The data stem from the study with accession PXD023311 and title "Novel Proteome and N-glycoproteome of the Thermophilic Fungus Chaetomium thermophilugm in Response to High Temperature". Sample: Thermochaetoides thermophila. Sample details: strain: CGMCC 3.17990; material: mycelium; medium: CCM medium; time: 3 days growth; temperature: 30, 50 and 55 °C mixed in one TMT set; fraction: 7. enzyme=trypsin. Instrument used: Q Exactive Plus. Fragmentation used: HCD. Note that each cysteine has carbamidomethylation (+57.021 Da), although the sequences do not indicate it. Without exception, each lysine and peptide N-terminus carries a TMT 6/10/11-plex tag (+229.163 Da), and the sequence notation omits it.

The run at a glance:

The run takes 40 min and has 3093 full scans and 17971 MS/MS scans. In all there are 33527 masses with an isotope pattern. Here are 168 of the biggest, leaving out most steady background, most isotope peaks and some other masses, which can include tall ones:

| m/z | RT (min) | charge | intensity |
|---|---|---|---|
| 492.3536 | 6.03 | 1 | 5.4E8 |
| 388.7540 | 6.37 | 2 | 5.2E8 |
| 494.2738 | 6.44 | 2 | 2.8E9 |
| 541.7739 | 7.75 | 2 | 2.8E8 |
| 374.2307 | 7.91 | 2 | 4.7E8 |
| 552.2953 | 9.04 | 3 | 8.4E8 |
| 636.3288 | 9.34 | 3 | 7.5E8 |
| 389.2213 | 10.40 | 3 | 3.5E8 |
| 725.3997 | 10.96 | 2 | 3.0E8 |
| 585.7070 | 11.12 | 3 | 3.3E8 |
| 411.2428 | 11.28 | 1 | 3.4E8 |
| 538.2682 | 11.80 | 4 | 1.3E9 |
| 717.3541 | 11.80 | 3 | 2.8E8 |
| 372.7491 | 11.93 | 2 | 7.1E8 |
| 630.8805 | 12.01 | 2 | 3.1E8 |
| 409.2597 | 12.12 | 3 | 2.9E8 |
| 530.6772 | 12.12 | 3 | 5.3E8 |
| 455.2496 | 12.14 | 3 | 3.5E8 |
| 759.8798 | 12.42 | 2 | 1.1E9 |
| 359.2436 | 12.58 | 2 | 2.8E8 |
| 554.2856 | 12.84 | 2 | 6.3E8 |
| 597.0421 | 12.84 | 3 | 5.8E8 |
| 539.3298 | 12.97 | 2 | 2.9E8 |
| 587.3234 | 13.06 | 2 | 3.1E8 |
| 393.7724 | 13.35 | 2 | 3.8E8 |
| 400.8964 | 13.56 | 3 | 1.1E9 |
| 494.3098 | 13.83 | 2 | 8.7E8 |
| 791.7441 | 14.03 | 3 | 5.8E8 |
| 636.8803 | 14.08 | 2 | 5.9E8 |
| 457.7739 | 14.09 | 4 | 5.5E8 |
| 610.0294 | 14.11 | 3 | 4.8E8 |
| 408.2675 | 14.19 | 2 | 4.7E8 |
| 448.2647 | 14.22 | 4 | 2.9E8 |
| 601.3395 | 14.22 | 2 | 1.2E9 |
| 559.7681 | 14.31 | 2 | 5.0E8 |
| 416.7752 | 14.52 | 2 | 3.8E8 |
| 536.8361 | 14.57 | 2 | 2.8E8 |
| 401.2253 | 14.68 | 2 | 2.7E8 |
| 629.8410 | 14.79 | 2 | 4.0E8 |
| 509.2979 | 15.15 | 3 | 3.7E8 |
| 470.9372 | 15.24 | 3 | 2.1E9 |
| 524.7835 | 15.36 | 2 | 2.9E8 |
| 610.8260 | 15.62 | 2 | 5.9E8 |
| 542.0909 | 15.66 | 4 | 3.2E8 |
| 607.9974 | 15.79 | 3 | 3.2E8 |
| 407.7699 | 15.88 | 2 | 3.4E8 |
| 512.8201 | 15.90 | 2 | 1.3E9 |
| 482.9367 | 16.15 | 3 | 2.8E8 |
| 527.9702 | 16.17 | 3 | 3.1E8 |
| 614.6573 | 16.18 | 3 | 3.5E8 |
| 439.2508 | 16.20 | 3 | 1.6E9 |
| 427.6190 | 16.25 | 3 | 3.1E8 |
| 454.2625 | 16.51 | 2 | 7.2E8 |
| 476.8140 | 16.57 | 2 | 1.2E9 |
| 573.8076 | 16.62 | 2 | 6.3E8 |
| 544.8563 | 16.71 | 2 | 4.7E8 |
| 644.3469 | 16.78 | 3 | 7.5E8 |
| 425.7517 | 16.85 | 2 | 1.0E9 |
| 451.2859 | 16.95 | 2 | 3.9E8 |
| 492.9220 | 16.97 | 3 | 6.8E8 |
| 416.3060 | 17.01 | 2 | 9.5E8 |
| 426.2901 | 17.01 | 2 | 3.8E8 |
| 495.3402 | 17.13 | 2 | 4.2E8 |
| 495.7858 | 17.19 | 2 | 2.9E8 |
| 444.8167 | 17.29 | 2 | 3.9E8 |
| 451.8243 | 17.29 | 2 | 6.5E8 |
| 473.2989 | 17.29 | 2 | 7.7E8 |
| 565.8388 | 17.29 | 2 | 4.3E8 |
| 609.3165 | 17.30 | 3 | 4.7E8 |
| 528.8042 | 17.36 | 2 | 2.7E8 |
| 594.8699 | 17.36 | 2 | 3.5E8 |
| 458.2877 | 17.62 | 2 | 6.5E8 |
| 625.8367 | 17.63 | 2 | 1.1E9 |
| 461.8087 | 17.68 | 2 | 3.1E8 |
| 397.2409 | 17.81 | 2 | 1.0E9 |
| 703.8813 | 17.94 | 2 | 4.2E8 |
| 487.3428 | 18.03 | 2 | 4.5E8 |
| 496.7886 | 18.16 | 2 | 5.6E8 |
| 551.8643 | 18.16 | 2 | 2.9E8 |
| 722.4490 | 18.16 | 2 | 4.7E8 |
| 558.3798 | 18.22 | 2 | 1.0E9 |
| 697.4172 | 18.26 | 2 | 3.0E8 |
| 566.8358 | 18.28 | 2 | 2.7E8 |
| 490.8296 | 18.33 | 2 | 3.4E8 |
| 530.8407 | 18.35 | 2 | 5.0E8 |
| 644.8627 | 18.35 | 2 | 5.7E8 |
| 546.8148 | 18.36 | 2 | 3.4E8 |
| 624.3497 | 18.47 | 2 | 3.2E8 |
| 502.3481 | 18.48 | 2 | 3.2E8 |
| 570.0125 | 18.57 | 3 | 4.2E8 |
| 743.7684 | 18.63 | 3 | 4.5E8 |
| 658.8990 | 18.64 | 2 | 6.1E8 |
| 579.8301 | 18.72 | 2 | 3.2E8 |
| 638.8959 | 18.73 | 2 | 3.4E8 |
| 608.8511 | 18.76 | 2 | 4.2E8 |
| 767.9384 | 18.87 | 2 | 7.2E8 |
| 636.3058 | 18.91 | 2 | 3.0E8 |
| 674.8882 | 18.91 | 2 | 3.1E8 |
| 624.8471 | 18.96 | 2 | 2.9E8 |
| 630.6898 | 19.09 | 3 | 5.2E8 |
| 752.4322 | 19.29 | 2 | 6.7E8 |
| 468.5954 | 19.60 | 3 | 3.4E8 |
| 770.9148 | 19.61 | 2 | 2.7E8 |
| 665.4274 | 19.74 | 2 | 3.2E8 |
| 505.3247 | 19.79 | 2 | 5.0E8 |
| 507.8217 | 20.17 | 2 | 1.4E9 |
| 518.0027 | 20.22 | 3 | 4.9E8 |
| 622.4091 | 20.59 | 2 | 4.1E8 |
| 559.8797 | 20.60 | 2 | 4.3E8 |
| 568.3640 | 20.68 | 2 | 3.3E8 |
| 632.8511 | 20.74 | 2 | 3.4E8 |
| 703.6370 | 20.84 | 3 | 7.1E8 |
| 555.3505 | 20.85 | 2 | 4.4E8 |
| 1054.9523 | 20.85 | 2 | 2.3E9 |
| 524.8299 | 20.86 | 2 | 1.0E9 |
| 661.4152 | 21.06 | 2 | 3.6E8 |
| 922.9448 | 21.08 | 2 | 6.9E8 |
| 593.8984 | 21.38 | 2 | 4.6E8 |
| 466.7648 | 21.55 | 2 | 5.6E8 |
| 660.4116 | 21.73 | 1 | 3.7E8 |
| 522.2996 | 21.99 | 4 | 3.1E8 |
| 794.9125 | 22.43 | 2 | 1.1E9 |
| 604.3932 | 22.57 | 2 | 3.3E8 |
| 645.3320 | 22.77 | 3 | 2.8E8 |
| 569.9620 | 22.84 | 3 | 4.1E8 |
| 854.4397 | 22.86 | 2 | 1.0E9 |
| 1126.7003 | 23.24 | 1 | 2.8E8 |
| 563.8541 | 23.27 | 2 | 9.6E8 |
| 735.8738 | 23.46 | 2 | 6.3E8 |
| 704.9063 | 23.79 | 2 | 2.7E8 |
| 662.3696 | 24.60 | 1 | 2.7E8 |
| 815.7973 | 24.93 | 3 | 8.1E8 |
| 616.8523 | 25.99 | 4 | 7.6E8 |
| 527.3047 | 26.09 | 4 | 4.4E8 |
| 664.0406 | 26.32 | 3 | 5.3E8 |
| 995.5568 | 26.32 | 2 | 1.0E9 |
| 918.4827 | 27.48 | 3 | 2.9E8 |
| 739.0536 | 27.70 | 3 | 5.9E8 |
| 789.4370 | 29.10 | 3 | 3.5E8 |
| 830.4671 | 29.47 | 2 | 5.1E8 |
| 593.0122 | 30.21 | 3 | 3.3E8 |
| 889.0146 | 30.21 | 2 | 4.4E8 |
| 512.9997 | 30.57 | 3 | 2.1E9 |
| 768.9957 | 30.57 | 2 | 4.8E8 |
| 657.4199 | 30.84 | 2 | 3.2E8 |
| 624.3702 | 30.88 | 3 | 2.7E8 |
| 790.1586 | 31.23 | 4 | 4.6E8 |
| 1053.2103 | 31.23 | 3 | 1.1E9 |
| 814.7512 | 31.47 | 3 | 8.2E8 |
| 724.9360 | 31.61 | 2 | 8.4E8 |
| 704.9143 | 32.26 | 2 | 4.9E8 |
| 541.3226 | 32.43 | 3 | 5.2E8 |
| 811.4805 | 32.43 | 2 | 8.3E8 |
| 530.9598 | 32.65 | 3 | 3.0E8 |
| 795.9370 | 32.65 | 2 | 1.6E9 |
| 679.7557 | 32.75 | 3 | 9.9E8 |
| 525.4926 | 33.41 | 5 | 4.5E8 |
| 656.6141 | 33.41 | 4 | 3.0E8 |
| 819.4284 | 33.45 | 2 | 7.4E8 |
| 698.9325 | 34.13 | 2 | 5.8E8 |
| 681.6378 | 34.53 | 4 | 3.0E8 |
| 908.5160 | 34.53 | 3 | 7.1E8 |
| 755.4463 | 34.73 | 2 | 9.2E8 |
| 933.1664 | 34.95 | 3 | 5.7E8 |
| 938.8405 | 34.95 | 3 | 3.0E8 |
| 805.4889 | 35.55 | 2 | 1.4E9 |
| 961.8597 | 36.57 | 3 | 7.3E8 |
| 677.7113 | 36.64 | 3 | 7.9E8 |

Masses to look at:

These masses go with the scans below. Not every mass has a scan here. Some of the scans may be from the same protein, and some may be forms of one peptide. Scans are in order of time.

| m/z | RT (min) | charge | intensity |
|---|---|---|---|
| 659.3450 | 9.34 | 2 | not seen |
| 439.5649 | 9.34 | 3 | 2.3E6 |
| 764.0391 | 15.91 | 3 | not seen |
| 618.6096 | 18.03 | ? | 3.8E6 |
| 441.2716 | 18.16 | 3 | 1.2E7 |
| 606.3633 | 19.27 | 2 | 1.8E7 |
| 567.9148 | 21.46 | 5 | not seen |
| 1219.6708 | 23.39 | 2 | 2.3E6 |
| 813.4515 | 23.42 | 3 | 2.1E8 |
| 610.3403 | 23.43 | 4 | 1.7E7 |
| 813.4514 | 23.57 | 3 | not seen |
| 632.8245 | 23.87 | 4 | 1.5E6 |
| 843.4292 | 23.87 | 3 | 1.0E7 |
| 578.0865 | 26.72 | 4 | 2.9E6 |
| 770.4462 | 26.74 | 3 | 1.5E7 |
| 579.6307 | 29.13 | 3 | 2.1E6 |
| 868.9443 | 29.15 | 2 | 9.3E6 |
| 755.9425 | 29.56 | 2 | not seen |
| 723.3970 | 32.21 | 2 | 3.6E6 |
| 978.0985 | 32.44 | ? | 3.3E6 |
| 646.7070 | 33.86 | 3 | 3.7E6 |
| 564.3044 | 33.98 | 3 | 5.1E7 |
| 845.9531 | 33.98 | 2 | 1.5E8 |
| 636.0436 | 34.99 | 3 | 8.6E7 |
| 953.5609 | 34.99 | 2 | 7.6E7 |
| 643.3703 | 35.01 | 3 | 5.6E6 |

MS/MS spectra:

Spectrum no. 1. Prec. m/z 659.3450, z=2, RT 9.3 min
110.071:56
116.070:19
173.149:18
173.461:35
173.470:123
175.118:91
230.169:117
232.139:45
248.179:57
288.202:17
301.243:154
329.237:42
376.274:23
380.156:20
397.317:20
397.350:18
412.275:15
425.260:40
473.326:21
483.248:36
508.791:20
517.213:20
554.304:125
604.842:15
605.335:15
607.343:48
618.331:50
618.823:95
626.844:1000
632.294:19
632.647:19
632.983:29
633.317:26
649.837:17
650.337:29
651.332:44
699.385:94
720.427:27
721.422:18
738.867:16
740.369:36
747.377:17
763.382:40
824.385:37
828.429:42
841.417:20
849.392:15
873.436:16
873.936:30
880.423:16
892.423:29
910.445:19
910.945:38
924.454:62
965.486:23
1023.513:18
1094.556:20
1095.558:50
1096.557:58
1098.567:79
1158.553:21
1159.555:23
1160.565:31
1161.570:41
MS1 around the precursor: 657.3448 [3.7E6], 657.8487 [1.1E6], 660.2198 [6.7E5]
Ranked matches: {"VM[+15.9949]TADEHLR at M+1": "very strong"}
Source protein: Fe2OG dioxygenase domain-containing protein (CTHT_0064990, G0SG45, Chaetomium thermophilum)
Fragment assignments:
110.071	imm H
175.118	y1+
230.169	whole tag
288.202	y2+
301.243	a1+
329.237	b1+
412.275	b2-CH4SO+
425.260	y3+
554.304	y4+
626.844	prec-CH4SO++
649.837	prec-H2O++
650.337	prec-NH3++
699.385	b5-CH4SO+
740.369	y6+
763.382	b5+
824.385	y7-NH3+
828.429	b6-CH4SO+
841.417	y7+
892.423	b6+
924.454	y8-CH4SO+
965.486	b7-CH4SO+

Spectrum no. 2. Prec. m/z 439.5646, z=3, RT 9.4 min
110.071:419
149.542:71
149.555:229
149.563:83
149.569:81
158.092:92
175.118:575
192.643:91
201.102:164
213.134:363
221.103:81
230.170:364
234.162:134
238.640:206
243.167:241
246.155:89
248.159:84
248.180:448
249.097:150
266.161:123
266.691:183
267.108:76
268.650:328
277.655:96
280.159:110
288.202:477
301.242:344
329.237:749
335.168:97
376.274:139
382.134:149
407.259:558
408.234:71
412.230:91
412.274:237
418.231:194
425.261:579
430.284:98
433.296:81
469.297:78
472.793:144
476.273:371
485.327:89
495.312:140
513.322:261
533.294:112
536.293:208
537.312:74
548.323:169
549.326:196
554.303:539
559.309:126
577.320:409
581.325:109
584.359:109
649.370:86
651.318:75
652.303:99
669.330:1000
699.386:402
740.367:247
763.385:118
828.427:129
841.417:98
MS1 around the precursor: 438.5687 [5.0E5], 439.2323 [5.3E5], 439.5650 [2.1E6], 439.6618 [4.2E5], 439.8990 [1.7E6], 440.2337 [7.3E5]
Ranked matches: {"VM[+15.9949]TADEHLR": "very strong"}
Source protein: Fe2OG dioxygenase domain-containing protein (CTHT_0064990, G0SG45, Chaetomium thermophilum)
Fragment assignments:
110.071	imm H
158.092	y1-NH3+
175.118	y1+
213.134	y3++
230.170	whole tag
249.097	int(EH-H2O)
267.108	int(EH)
268.650	y4-H2O++
277.655	y4++
288.202	y2+
301.242	a1+
329.237	b1+
335.168	y5++
382.134	int(DEH)
408.234	y3-NH3+
412.274	b2-CH4SO+
418.231	prec-CH4SO+++
425.261	y3+
476.273	b2+
513.322	b3-CH4SO+
536.293	y4-H2O+
549.326	a3+
554.303	y4+
559.309	b3-H2O+
577.320	b3+
584.359	b4-CH4SO+
651.318	y5-H2O+
652.303	y5-NH3+
669.330	y5+
699.386	b5-CH4SO+
740.367	y6+
763.385	b5+
828.427	b6-CH4SO+
841.417	y7+

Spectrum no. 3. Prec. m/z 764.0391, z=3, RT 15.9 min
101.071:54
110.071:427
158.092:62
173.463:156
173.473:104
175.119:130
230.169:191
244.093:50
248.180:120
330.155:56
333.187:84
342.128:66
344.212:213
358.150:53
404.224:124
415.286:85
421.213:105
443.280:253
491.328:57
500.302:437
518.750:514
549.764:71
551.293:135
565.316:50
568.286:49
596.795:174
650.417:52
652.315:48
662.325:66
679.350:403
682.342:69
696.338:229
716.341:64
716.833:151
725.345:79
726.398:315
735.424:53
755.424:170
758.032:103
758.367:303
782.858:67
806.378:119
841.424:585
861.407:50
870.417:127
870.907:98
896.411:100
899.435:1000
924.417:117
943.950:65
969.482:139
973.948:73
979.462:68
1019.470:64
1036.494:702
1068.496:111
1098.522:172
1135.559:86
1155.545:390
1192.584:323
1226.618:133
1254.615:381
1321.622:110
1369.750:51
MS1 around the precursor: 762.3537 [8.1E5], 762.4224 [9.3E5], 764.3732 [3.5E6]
Ranked matches: unassigned

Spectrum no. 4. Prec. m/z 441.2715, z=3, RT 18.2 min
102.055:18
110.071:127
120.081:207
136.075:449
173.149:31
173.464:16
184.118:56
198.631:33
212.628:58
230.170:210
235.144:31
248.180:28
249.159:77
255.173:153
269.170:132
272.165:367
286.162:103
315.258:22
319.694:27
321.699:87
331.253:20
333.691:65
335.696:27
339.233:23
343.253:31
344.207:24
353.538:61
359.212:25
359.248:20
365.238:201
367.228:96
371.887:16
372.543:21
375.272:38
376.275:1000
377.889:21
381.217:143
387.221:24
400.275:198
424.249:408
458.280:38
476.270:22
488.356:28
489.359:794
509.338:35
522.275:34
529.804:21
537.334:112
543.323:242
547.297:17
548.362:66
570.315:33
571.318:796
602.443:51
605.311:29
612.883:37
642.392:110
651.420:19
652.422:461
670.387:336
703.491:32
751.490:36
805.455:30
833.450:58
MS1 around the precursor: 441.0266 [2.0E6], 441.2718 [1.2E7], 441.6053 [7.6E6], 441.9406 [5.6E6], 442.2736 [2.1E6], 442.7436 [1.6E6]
Ranked matches: {"HGFVYIK": "very strong"}
Source protein: Fe2OG dioxygenase domain-containing protein (CTHT_0064990, G0SG45, Chaetomium thermophilum)
Fragment assignments:
110.071	imm H
120.081	imm F
136.075	imm Y
184.118	b1++
212.628	b2++
230.170	whole tag
286.162	b3++
335.696	b4++
339.233	a1+
359.248	y1-NH3+
367.228	b1+
376.275	y1+
424.249	b2+
489.359	y2+
543.323	a3+
571.318	b3+
642.392	a4+
652.422	y3+
670.387	b4+
751.490	y4+
805.455	a5+
833.450	b5+

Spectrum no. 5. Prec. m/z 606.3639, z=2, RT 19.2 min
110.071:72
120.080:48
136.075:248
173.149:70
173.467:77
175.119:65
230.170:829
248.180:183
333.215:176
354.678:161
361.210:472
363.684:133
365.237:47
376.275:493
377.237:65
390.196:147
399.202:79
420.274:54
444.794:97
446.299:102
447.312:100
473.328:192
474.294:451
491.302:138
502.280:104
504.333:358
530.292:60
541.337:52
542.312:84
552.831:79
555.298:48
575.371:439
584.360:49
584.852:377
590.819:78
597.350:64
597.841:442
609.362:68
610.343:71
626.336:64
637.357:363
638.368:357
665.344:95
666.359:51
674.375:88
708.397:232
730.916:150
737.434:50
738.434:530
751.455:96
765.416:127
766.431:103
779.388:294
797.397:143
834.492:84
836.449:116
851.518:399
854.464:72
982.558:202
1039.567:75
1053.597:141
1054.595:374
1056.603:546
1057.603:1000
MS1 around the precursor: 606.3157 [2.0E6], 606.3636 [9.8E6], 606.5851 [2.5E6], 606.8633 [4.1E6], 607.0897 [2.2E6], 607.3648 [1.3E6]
Ranked matches: {"MLYAGAK": "very strong"}
Source protein: ADF-H domain-containing protein (CTHT_0039080, G0S3W1, Chaetomium thermophilum)
Fragment assignments:
136.075	imm Y
230.170	whole tag
333.215	a1+
361.210	b1+
376.275	y1+
446.299	a2+
447.312	y2+
474.294	b2+
504.333	y3+
575.371	y4+
609.362	a3+
637.357	b3+
708.397	b4+
738.434	y5+
765.416	b5+
834.492	y6-NH3+
836.449	b6+
851.518	y6+

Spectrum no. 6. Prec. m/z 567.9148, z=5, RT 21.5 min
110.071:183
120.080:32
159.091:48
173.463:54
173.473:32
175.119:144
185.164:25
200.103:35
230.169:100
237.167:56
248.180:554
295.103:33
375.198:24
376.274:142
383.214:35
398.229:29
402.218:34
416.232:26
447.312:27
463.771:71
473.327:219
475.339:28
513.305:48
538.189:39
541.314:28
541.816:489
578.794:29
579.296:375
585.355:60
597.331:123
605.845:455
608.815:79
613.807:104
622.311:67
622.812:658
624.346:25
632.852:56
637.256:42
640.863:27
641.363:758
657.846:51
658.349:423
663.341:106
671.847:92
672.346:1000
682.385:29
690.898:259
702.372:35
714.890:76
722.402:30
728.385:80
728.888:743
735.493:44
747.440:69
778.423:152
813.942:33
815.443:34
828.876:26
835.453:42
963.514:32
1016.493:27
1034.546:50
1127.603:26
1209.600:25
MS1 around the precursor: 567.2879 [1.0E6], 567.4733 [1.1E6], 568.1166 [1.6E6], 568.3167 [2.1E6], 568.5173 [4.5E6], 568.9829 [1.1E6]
Ranked matches: no reliable match

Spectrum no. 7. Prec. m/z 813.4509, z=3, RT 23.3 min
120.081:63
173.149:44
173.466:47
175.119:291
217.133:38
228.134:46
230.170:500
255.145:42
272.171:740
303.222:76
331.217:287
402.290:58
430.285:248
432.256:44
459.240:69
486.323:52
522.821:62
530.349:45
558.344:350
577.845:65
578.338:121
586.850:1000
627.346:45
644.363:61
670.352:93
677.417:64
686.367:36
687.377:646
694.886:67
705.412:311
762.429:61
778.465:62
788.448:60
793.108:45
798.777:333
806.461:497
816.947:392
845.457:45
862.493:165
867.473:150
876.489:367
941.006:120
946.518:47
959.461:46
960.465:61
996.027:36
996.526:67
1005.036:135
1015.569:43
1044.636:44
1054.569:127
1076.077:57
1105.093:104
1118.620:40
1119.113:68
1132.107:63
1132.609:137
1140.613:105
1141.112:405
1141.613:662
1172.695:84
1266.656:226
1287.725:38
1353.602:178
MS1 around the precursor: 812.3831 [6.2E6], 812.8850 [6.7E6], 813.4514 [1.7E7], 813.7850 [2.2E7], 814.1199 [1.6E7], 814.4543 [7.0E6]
Ranked matches: {"TVQFTPFTDQKPGTSGLR": "very strong"}
Source protein: Phosphoglucomutase (CTHT_0010310, G0S0K2, Chaetomium thermophilum)
Fragment assignments:
120.081	imm F
175.119	y1+
228.134	int(VQ)
230.170	whole tag
303.222	a1+
331.217	b1+
402.290	a2+
430.285	b2+
432.256	y4+
486.323	int(QK)
522.821	y8++
530.349	a3+
558.344	b3+
577.845	y9-H2O++
578.338	y9-NH3++
586.850	y9++
644.363	y10++
670.352	y7-NH3+
677.417	a4+
687.377	y7+
694.886	y11++
705.412	b4+
778.465	a5+
788.448	b5-H2O+
806.461	b5+
816.947	y13++
867.473	y14++
876.489	b11++
941.006	y15++
946.518	int(PFTDQK)
996.027	y16-H2O++
996.526	y16-NH3++
1005.036	y16++
1044.636	y8+
1054.569	y17++
1076.077	b16++
1132.609	b17++
1172.695	y9+
1266.656	b9+
1287.725	y10+

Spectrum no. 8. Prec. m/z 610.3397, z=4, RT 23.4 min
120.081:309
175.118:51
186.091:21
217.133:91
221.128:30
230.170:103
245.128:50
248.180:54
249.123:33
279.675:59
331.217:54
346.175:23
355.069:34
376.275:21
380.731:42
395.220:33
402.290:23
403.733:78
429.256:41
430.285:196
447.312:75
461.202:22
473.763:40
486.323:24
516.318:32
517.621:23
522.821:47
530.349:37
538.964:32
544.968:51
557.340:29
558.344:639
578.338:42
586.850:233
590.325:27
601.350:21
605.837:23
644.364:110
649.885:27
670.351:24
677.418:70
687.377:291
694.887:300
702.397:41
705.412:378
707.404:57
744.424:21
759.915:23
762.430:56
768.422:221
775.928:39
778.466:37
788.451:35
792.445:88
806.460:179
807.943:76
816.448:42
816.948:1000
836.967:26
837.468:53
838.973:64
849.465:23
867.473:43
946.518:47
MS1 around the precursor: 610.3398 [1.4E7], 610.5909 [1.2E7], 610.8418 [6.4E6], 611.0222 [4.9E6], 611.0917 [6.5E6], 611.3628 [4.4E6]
The same neutral mass as scan 7, at another charge and at about the same time. Recurring here: that scan's y1+, y7+, y8++, y9++, y10++, y11++, y13++ and y14++.
Ranked matches: {"TVQFTPFTDQKPGTSGLR": "very strong"}
Source protein: Phosphoglucomutase (CTHT_0010310, G0S0K2, Chaetomium thermophilum)
Fragment assignments:
120.081	imm F
175.118	y1+
217.133	int(PF-CO)
221.128	int(FT-CO)
230.170	whole tag
245.128	int(PF)
249.123	int(FT)
331.217	b1+
346.175	int(FTP)
402.290	a2+
430.285	b2+
461.202	int(PFTD)
486.323	int(QK)
522.821	y8++
530.349	a3+
544.968	y13+++
558.344	b3+
578.338	y9-NH3++
586.850	y9++
590.325	y6+
601.350	int(DQK)
605.837	prec-H2O++++
644.364	y10++
677.418	a4+
687.377	y7+
694.887	y11++
702.397	int(TDQK)
705.412	b4+
759.915	y12-NH3++
768.422	y12++
778.466	a5+
788.451	b5-H2O+
806.460	b5+
807.943	y13-H2O++
816.948	y13++
867.473	y14++
946.518	int(PFTDQK)

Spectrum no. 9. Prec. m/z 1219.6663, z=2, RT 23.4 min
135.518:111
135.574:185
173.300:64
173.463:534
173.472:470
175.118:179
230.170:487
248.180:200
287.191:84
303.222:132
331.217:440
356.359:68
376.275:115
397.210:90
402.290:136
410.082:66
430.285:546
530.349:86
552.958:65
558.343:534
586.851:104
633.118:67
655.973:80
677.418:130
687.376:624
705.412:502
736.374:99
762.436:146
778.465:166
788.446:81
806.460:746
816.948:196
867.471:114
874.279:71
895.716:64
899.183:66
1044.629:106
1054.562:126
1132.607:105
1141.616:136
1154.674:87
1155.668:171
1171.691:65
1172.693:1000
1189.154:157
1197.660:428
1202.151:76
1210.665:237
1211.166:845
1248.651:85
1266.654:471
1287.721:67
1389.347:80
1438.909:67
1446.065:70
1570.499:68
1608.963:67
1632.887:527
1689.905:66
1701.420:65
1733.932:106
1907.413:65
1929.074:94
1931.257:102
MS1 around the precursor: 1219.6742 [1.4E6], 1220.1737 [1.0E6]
Same neutral mass as scan 8, in a different charge state and at about the same time. The peaks in common include scan 8's b3+, b4+, b5+, y1+, y7+, y9++, y13++ and y14++.
Ranked matches: {"TVQFTPFTDQKPGTSGLR": "strong"}
Source protein: Phosphoglucomutase (CTHT_0010310, G0S0K2, Chaetomium thermophilum)
Fragment assignments:
175.118	y1+
230.170	whole tag
303.222	a1+
331.217	b1+
402.290	a2+
430.285	b2+
530.349	a3+
558.343	b3+
586.851	y9++
677.418	a4+
687.376	y7+
705.412	b4+
778.465	a5+
788.446	b5-H2O+
806.460	b5+
816.948	y13++
867.471	y14++
1044.629	y8+
1054.562	y17++
1132.607	b17++
1154.674	y9-H2O+
1155.668	y9-NH3+
1172.693	y9+
1210.665	prec-H2O++
1211.166	prec-NH3++
1248.651	b9-H2O+
1266.654	b9+
1287.721	y10+
1632.887	y13+
1733.932	y14+

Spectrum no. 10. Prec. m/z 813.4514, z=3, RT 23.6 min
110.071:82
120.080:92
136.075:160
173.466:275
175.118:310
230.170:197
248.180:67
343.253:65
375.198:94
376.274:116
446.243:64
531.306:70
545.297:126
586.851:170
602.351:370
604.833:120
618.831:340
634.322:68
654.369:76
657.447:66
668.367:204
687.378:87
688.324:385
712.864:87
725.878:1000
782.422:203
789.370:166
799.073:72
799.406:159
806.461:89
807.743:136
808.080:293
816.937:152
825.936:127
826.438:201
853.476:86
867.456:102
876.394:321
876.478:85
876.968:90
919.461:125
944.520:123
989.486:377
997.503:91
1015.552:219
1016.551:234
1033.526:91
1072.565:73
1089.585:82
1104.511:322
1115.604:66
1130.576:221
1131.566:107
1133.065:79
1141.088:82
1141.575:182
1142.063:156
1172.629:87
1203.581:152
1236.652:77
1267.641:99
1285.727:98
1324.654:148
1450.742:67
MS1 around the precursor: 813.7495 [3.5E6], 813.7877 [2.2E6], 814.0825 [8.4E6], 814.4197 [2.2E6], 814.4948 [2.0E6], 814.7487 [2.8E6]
The same precursor as scan 7 and at about the same time. The peaks in common include that scan's b5+, b11++, y1+, y7+, y9++ and y13++.
Ranked matches: {"TVQFTPFTDQKPGTSGLR": "strong"}
Source protein: Phosphoglucomutase (CTHT_0010310, G0S0K2, Chaetomium thermophilum)
Fragment assignments:
120.080	imm F
175.118	y1+
230.170	whole tag
586.851	y9++
687.378	y7+
806.461	b5+
816.937	y13++
876.478	b11++
944.520	b13-H2O++

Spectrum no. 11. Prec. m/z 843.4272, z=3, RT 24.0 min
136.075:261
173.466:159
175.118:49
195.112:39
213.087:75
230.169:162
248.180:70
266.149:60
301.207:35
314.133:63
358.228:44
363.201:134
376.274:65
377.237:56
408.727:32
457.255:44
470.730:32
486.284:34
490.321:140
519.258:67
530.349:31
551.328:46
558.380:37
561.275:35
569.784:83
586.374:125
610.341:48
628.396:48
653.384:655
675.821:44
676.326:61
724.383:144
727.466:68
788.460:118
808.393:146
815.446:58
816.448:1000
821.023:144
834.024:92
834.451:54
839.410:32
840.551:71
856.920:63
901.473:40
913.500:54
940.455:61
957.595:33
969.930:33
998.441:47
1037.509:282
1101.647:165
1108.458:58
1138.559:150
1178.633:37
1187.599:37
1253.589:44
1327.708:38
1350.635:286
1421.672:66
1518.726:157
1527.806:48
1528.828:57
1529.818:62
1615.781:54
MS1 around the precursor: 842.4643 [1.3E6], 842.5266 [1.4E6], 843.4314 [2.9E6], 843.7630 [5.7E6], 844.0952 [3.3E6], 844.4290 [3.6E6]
Ranked matches: {"FLYYPPPAPDTPTDNHANIR": "very strong"}
Source protein: Fe2OG dioxygenase domain-containing protein (CTHT_0064990, G0SG45, Chaetomium thermophilum)
Fragment assignments:
136.075	imm Y
175.118	y1+
195.112	int(PP)
213.087	int(PD)
230.169	whole tag
266.149	int(PPA)
314.133	int(PDT)
363.201	int(PPPA)
377.237	b1+
470.730	y8++
490.321	b2+
519.258	y9++
569.784	y10++
610.341	y5+
653.384	b3+
675.821	y12++
676.326	y12++ isotope
724.383	y6+
808.393	y15++
816.448	b4+
839.410	y7+
856.920	y16++
913.500	b5+
940.455	y8+
1037.509	y9+
1138.559	y10+
1178.633	b8+
1253.589	y11+
1350.635	y12+
1421.672	y13+
1518.726	y14+
1615.781	y15+

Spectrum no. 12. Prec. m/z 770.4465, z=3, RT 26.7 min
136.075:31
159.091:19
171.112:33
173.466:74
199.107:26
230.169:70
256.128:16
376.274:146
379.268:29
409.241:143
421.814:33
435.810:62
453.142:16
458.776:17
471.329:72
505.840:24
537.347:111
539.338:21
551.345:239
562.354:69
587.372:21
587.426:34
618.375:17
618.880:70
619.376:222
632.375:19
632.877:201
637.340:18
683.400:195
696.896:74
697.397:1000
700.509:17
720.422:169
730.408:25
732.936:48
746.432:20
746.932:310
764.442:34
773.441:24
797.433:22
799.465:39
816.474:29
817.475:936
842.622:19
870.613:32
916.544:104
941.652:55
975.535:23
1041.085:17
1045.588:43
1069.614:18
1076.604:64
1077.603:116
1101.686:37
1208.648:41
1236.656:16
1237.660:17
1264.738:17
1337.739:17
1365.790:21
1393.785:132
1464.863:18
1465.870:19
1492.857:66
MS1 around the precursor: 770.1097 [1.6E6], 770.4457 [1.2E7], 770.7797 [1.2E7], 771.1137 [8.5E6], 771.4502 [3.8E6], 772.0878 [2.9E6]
Ranked matches: {"KLGLACYEVPTGWK": "very strong"}
Source protein: Phosphoglucomutase (CTHT_0010310, G0S0K2, Chaetomium thermophilum)
Fragment assignments:
136.075	imm Y
159.091	imm W
171.112	int(LG)
199.107	int(PT)
230.169	whole tag
256.128	int(PTG)
376.274	y1+
379.268	b3++
409.241	y5++
435.810	b4++
453.142	int(CYE)
458.776	y6++
471.329	b5++
551.345	b6++
562.354	y2+
587.426	b1+
619.376	y3+
632.877	b7++
697.397	b8++
700.509	b2+
720.422	y4+
746.932	b9++
764.442	prec-H2O+++
799.465	y5-H2O+
817.475	y5+
842.622	a4+
870.613	b4+
916.544	y6+
941.652	b5+
1045.588	y7+
1101.686	b6+
1208.648	y8+
1264.738	b7+
1365.790	a8+
1393.785	b8+
1464.863	a9+
1465.870	a9+ isotope
1492.857	b9+

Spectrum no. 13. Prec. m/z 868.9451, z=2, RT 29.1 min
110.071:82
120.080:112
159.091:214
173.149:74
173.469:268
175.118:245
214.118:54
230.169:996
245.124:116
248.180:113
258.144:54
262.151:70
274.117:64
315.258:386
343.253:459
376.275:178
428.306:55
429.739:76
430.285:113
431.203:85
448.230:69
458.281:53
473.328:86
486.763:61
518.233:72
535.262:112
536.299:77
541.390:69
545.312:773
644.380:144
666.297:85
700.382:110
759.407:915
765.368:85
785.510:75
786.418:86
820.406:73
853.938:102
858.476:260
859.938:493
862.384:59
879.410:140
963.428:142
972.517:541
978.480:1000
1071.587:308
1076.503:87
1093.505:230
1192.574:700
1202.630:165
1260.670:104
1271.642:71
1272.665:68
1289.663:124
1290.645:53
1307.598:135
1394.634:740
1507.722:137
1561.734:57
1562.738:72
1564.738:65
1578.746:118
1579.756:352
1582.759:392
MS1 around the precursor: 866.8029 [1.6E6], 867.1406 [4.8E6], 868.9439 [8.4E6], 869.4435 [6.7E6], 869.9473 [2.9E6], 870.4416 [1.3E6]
Ranked matches: {"ISDVDVNVMSWSR": "very strong"}
Source protein: Putative ribosome assembly protein (CTHT_0072720, G0SFZ7, Chaetomium thermophilum)
Fragment assignments:
159.091	imm W
175.118	y1+
214.118	int(VN)
230.169	whole tag
245.124	y2-NH3+
262.151	y2+
274.117	int(SW)
315.258	a1+
343.253	b1+
430.285	b2+
431.203	y3-NH3+
448.230	y3+
518.233	y4-NH3+
535.262	y4+
545.312	b3+
644.380	b4+
666.297	y5+
759.407	b5+
765.368	y6+
858.476	b6+
859.938	prec-H2O++
862.384	y7-NH3+
879.410	y7+
972.517	b7+
978.480	y8+
1071.587	b8+
1093.505	y9+
1192.574	y10+
1202.630	b9+
1271.642	b10-H2O+
1289.663	b10+
1307.598	y11+
1394.634	y12+

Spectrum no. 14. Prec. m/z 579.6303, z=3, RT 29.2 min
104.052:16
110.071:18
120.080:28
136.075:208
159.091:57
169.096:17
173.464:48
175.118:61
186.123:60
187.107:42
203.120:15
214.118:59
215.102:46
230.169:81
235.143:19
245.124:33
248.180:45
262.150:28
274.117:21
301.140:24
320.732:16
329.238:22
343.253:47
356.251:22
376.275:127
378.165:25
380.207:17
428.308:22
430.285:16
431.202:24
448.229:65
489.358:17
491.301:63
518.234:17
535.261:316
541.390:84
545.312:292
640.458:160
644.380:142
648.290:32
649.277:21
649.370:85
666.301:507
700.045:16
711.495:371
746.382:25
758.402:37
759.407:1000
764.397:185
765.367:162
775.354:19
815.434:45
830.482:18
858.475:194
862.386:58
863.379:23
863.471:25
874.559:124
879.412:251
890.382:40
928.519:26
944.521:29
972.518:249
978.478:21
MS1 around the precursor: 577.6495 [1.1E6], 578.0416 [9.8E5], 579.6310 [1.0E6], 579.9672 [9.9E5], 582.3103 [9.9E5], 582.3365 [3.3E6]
The same neutral mass as scan 13, in a different charge state and at about the same time. Shared peaks include that scan's y1+, y2+, y3+, y4+, y5+, y6+, y7+ and y8+.
Ranked matches: {"ISDVDVNVMSWSR": "very strong"}
Source protein: Putative ribosome assembly protein (CTHT_0072720, G0SFZ7, Chaetomium thermophilum)
Fragment assignments:
104.052	imm M
159.091	imm W
175.118	y1+
186.123	int(VN-CO)
187.107	int(DV-CO)
214.118	int(VN)
215.102	int(DV)
230.169	whole tag
245.124	y2-NH3+
262.150	y2+
274.117	int(SW)
343.253	b1+
430.285	b2+
431.202	y3-NH3+
448.229	y3+
518.234	y4-NH3+
535.261	y4+
545.312	b3+
644.380	b4+
648.290	y5-H2O+
649.277	y5-NH3+
666.301	y5+
759.407	b5+
765.367	y6+
830.482	a6+
858.475	b6+
862.386	y7-NH3+
879.412	y7+
944.521	a7+
972.518	b7+
978.478	y8+

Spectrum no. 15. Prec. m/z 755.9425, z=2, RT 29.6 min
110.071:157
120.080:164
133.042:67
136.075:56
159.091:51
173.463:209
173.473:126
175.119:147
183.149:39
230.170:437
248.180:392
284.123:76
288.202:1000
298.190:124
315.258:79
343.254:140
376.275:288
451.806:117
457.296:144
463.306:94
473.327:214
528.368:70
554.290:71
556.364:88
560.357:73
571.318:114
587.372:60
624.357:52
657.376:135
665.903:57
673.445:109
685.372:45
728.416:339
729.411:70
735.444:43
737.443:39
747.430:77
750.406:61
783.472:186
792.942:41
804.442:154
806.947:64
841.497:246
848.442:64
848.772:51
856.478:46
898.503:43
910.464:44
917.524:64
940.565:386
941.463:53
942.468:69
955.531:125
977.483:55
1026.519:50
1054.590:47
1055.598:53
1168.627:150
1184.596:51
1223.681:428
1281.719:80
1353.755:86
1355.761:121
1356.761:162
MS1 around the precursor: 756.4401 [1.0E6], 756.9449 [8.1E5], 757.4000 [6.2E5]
Ranked matches: {"LNVGDIVPADLR": "very strong"}
Source protein: P-type Na(+) transporter (CTHT_0020970, G0S3G6, Chaetomium thermophilum)
Fragment assignments:
175.119	y1+
230.170	whole tag
284.123	int(PAD)
288.202	y2+
315.258	a1+
343.254	b1+
457.296	b2+
528.368	a3+
554.290	y5-NH3+
556.364	b3+
571.318	y5+
728.416	b5+
747.430	prec-NH3++
783.472	y7+
841.497	b6+
898.503	y8+
940.565	b7+
1054.590	y10+
1055.598	y10+ isotope
1168.627	y11+
1223.681	b10+

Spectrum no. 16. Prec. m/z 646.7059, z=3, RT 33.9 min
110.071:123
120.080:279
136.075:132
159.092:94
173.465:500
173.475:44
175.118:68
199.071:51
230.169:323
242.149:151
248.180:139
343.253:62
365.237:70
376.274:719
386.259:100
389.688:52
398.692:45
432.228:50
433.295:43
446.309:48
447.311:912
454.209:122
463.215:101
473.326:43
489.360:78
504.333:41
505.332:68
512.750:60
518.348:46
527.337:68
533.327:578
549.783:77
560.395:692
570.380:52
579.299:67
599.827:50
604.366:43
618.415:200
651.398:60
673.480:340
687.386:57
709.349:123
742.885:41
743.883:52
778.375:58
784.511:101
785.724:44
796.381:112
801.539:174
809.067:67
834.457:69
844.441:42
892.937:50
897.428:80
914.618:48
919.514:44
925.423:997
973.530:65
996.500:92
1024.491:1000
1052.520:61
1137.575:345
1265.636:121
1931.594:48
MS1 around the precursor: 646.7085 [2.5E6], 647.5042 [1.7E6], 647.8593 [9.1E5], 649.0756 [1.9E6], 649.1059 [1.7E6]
Ranked matches: {"FW[+31.9898]NSEVIQLIAK": "strong"}
Source protein: Phosphoglucomutase (CTHT_0010310, G0S0K2, Chaetomium thermophilum)
Fragment assignments:
120.080	imm F
159.092	imm W
230.169	whole tag
242.149	int(IQ)
376.274	y1+
447.311	y2+
560.395	y3+
673.480	y4+
709.349	b3+
778.375	b4-H2O+
784.511	y5-NH3+
796.381	b4+
801.539	y5+
897.428	a5+
914.618	y6+
925.423	b5+
996.500	a6+
1024.491	b6+
1137.575	b7+
1265.636	b8+

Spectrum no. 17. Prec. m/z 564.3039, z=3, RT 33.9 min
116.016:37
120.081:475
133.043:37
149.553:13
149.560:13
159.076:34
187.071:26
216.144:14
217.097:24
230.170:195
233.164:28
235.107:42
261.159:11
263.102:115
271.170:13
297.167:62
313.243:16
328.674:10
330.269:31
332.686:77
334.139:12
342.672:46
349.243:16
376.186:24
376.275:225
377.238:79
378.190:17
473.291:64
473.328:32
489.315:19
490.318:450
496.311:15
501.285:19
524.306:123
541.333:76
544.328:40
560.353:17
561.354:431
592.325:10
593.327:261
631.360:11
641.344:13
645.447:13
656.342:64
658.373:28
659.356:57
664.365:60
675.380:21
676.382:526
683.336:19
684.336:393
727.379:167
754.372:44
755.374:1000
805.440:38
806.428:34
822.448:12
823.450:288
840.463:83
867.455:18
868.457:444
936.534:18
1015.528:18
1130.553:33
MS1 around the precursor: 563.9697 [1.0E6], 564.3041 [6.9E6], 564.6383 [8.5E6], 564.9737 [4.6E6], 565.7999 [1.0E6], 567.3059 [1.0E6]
Ranked matches: {"FFCALFDANK": "very strong"}
Source protein: Phosphoglucomutase (CTHT_0010310, G0S0K2, Chaetomium thermophilum)
Fragment assignments:
120.081	imm F
133.043	imm C(cam)
159.076	int(DA-CO)
187.071	int(DA)
230.170	whole tag
233.164	int(LF-CO)
235.107	int(FD-CO)
261.159	int(LF)
263.102	int(FD)
334.139	int(FDA)
349.243	a1+
376.186	int(LFD)
376.275	y1+
377.238	b1+
473.291	y2-NH3+
490.318	y2+
496.311	a2+
524.306	b2+
544.328	y3-NH3+
561.354	y3+
656.342	a3+
658.373	y4-H2O+
659.356	y4-NH3+
676.382	y4+
684.336	b3+
727.379	a4+
755.374	b4+
805.440	y5-H2O+
806.428	y5-NH3+
823.450	y5+
840.463	a5+
868.457	b5+
936.534	y6+
1015.528	b6+
1130.553	b7+

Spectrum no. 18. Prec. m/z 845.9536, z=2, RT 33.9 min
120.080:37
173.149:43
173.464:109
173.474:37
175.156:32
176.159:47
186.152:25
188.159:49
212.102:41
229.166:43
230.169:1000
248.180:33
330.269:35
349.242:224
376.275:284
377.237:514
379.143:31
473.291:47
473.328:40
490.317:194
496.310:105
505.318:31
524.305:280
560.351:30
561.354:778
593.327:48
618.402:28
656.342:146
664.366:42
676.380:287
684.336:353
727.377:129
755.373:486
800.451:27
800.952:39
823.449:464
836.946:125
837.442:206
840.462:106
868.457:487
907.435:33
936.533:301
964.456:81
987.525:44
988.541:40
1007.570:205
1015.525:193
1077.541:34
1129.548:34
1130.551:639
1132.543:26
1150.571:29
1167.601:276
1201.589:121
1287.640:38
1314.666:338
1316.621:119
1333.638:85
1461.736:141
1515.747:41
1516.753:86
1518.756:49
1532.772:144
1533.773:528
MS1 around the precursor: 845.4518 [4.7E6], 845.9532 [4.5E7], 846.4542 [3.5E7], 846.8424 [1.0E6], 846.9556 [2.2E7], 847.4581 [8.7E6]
Same neutral mass as scan 17, at another charge and at about the same time. Recurring here: scan 17's b6+, b7+, y1+, y2+, y3+, y4+, y5+ and y6+.
Ranked matches: {"FFCALFDANK": "very strong"}
Source protein: Phosphoglucomutase (CTHT_0010310, G0S0K2, Chaetomium thermophilum)
Fragment assignments:
120.080	imm F
230.169	whole tag
349.242	a1+
376.275	y1+
377.237	b1+
379.143	int(FCA)
473.291	y2-NH3+
490.317	y2+
496.310	a2+
524.305	b2+
561.354	y3+
656.342	a3+
676.380	y4+
684.336	b3+
727.377	a4+
755.373	b4+
823.449	y5+
836.946	prec-H2O++
837.442	prec-NH3++
840.462	a5+
868.457	b5+
936.533	y6+
987.525	a6+
1007.570	y7+
1015.525	b6+
1130.551	b7+
1150.571	y8-NH3+
1167.601	y8+
1201.589	b8+
1314.666	y9+

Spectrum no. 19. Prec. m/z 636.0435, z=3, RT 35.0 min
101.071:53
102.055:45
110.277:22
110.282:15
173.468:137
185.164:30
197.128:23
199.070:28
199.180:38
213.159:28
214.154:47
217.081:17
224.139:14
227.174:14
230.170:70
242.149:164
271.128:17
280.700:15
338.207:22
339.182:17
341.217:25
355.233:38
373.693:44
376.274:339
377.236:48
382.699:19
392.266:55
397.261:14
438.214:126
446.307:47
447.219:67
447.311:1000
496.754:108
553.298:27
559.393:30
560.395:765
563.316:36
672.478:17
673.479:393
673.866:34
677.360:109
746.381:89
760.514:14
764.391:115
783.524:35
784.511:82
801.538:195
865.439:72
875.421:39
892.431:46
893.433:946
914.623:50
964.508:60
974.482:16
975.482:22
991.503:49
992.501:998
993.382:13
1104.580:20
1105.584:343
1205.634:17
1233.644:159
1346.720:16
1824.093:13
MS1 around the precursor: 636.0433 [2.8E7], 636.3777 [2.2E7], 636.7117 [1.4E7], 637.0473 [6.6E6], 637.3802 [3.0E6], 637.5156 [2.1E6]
Compared with scan 16, the neutral mass is about 31.99 Da lighter. Shared peaks include scan 16's y1+, y2+, y3+, y4+, y5+ and y6+. Shifted by that mass: that scan's b3+ to 677.360, b4+ to 764.391, b5+ to 893.433, b6+ to 992.501, b7+ to 1105.584.
Ranked matches: {"FWNSEVIQLIAK": "very strong"}
Source protein: Phosphoglucomutase (CTHT_0010310, G0S0K2, Chaetomium thermophilum)
Fragment assignments:
101.071	imm Q
102.055	imm E
185.164	int(VI-CO)
199.070	int(SE-H2O)
199.180	int(LI-CO)
213.159	int(VI)
214.154	int(IQ-CO)
217.081	int(SE)
227.174	int(LI)
230.170	whole tag
242.149	int(IQ)
280.700	y3++
341.217	int(VIQ)
355.233	int(IQL)
376.274	y1+
377.236	b1+
447.311	y2+
560.395	y3+
563.316	b2+
673.479	y4+
677.360	b3+
746.381	b4-H2O+
764.391	b4+
784.511	y5-NH3+
801.538	y5+
865.439	a5+
875.421	b5-H2O+
893.433	b5+
914.623	y6+
964.508	a6+
974.482	b6-H2O+
975.482	b6-NH3+
992.501	b6+
1105.584	b7+
1233.644	b8+
1346.720	b9+

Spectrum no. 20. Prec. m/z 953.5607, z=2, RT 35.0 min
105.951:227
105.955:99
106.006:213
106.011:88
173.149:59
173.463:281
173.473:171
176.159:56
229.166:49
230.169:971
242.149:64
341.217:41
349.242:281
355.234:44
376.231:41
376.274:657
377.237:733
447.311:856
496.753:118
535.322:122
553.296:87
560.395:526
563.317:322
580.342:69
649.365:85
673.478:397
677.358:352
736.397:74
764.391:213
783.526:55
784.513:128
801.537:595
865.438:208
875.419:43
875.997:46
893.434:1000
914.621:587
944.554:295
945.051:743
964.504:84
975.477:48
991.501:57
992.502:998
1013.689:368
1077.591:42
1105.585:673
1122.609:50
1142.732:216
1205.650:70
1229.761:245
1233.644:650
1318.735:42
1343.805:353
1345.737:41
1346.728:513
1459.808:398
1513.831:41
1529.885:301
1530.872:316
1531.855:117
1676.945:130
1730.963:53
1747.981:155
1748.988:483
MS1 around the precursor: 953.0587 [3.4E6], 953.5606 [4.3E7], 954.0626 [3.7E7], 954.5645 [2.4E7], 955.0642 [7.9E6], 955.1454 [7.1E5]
Same neutral mass as scan 19, in a different charge state and at about the same time. The peaks in common include scan 19's b8+, b9+, y1+, y2+, y3+, y4+, y5+ and y6+.
Ranked matches: {"FWNSEVIQLIAK": "very strong"}
Source protein: Phosphoglucomutase (CTHT_0010310, G0S0K2, Chaetomium thermophilum)
Fragment assignments:
230.169	whole tag
242.149	int(IQ)
341.217	int(VIQ)
349.242	a1+
355.234	int(IQL)
376.274	y1+
377.237	b1+
447.311	y2+
535.322	a2+
560.395	y3+
563.317	b2+
649.365	a3+
673.478	y4+
677.358	b3+
736.397	a4+
764.391	b4+
784.513	y5-NH3+
801.537	y5+
865.438	a5+
875.419	b5-H2O+
893.434	b5+
914.621	y6+
944.554	prec-H2O++
945.051	prec-NH3++
964.504	a6+
975.477	b6-NH3+
992.502	b6+
1013.689	y7+
1077.591	a7+
1105.585	b7+
1142.732	y8+
1205.650	a8+
1229.761	y9+
1233.644	b8+
1318.735	a9+
1343.805	y10+
1346.728	b9+
1459.808	b10+
1513.831	b11-NH3+
1529.885	y11+

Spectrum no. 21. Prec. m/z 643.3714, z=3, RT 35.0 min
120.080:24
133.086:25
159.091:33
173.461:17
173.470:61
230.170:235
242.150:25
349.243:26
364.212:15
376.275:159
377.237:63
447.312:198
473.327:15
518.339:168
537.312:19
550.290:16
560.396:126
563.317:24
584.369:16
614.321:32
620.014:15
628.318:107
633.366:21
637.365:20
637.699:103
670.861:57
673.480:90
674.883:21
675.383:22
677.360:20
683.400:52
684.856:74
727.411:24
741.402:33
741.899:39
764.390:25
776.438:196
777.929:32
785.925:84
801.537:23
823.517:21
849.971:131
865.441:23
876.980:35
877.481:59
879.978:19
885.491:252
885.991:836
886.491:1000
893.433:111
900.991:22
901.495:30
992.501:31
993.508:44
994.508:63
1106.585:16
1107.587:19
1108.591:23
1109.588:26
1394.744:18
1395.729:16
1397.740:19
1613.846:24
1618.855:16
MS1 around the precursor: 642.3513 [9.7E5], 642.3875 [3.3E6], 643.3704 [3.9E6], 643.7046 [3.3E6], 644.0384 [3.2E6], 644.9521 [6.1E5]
Ranked matches: unknown

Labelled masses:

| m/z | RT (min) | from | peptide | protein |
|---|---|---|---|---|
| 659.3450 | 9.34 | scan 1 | VM[+15.9949]TADEHLR at M+1 | Fe2OG dioxygenase domain-containing protein (G0SG45) |
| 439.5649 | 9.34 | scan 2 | VM[+15.9949]TADEHLR | Fe2OG dioxygenase domain-containing protein (G0SG45) |
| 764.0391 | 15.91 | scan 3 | not assigned | - |
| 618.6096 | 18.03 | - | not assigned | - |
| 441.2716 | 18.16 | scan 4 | HGFVYIK | Fe2OG dioxygenase domain-containing protein (G0SG45) |
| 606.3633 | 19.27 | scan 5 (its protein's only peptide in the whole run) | MLYAGAK | ADF-H domain-containing protein (G0S3W1) (rests on one peptide) |
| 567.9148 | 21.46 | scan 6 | not assigned | - |
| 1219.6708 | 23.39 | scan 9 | TVQFTPFTDQKPGTSGLR | Phosphoglucomutase (G0S0K2) |
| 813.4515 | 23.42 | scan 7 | TVQFTPFTDQKPGTSGLR | Phosphoglucomutase (G0S0K2) |
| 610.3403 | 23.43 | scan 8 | TVQFTPFTDQKPGTSGLR | Phosphoglucomutase (G0S0K2) |
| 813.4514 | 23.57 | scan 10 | TVQFTPFTDQKPGTSGLR | Phosphoglucomutase (G0S0K2) |
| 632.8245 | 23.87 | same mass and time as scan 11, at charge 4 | FLYYPPPAPDTPTDNHANIR | Fe2OG dioxygenase domain-containing protein (G0SG45) |
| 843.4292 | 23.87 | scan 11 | FLYYPPPAPDTPTDNHANIR | Fe2OG dioxygenase domain-containing protein (G0SG45) |
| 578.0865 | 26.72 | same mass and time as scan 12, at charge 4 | KLGLACYEVPTGWK | Phosphoglucomutase (G0S0K2) |
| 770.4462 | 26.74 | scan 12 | KLGLACYEVPTGWK | Phosphoglucomutase (G0S0K2) |
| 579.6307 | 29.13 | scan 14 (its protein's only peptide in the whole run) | ISDVDVNVMSWSR | Putative ribosome assembly protein (G0SFZ7) (rests on one peptide) |
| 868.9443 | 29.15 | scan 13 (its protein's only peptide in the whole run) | ISDVDVNVMSWSR | Putative ribosome assembly protein (G0SFZ7) (rests on one peptide) |
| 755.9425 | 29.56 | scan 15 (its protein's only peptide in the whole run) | LNVGDIVPADLR | P-type Na(+) transporter (G0S3G6) (rests on one peptide) |
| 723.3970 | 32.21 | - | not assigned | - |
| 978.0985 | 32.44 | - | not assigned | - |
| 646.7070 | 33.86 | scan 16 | FW[+31.9898]NSEVIQLIAK | Phosphoglucomutase (G0S0K2) |
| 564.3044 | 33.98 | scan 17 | FFCALFDANK | Phosphoglucomutase (G0S0K2) |
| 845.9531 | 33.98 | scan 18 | FFCALFDANK | Phosphoglucomutase (G0S0K2) |
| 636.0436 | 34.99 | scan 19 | FWNSEVIQLIAK | Phosphoglucomutase (G0S0K2) |
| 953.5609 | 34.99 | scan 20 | FWNSEVIQLIAK | Phosphoglucomutase (G0S0K2) |
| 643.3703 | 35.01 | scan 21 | not assigned | - |

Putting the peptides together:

- Scans 1, 2, 4 and 11: 3 peptides of Fe2OG dioxygenase domain-containing protein (CTHT_0064990, G0SG45, Chaetomium thermophilum). These scans cover residues 32-38, 173-192 and 345-353 of its 384 residues.
- Scans 7, 8, 9, 10, 12, 16, 17, 18, 19 and 20: 4 peptides of Phosphoglucomutase (CTHT_0010310, G0S0K2, Chaetomium thermophilum). These scans cover residues 5-22, 62-73 and 337-360 of its 554 residues.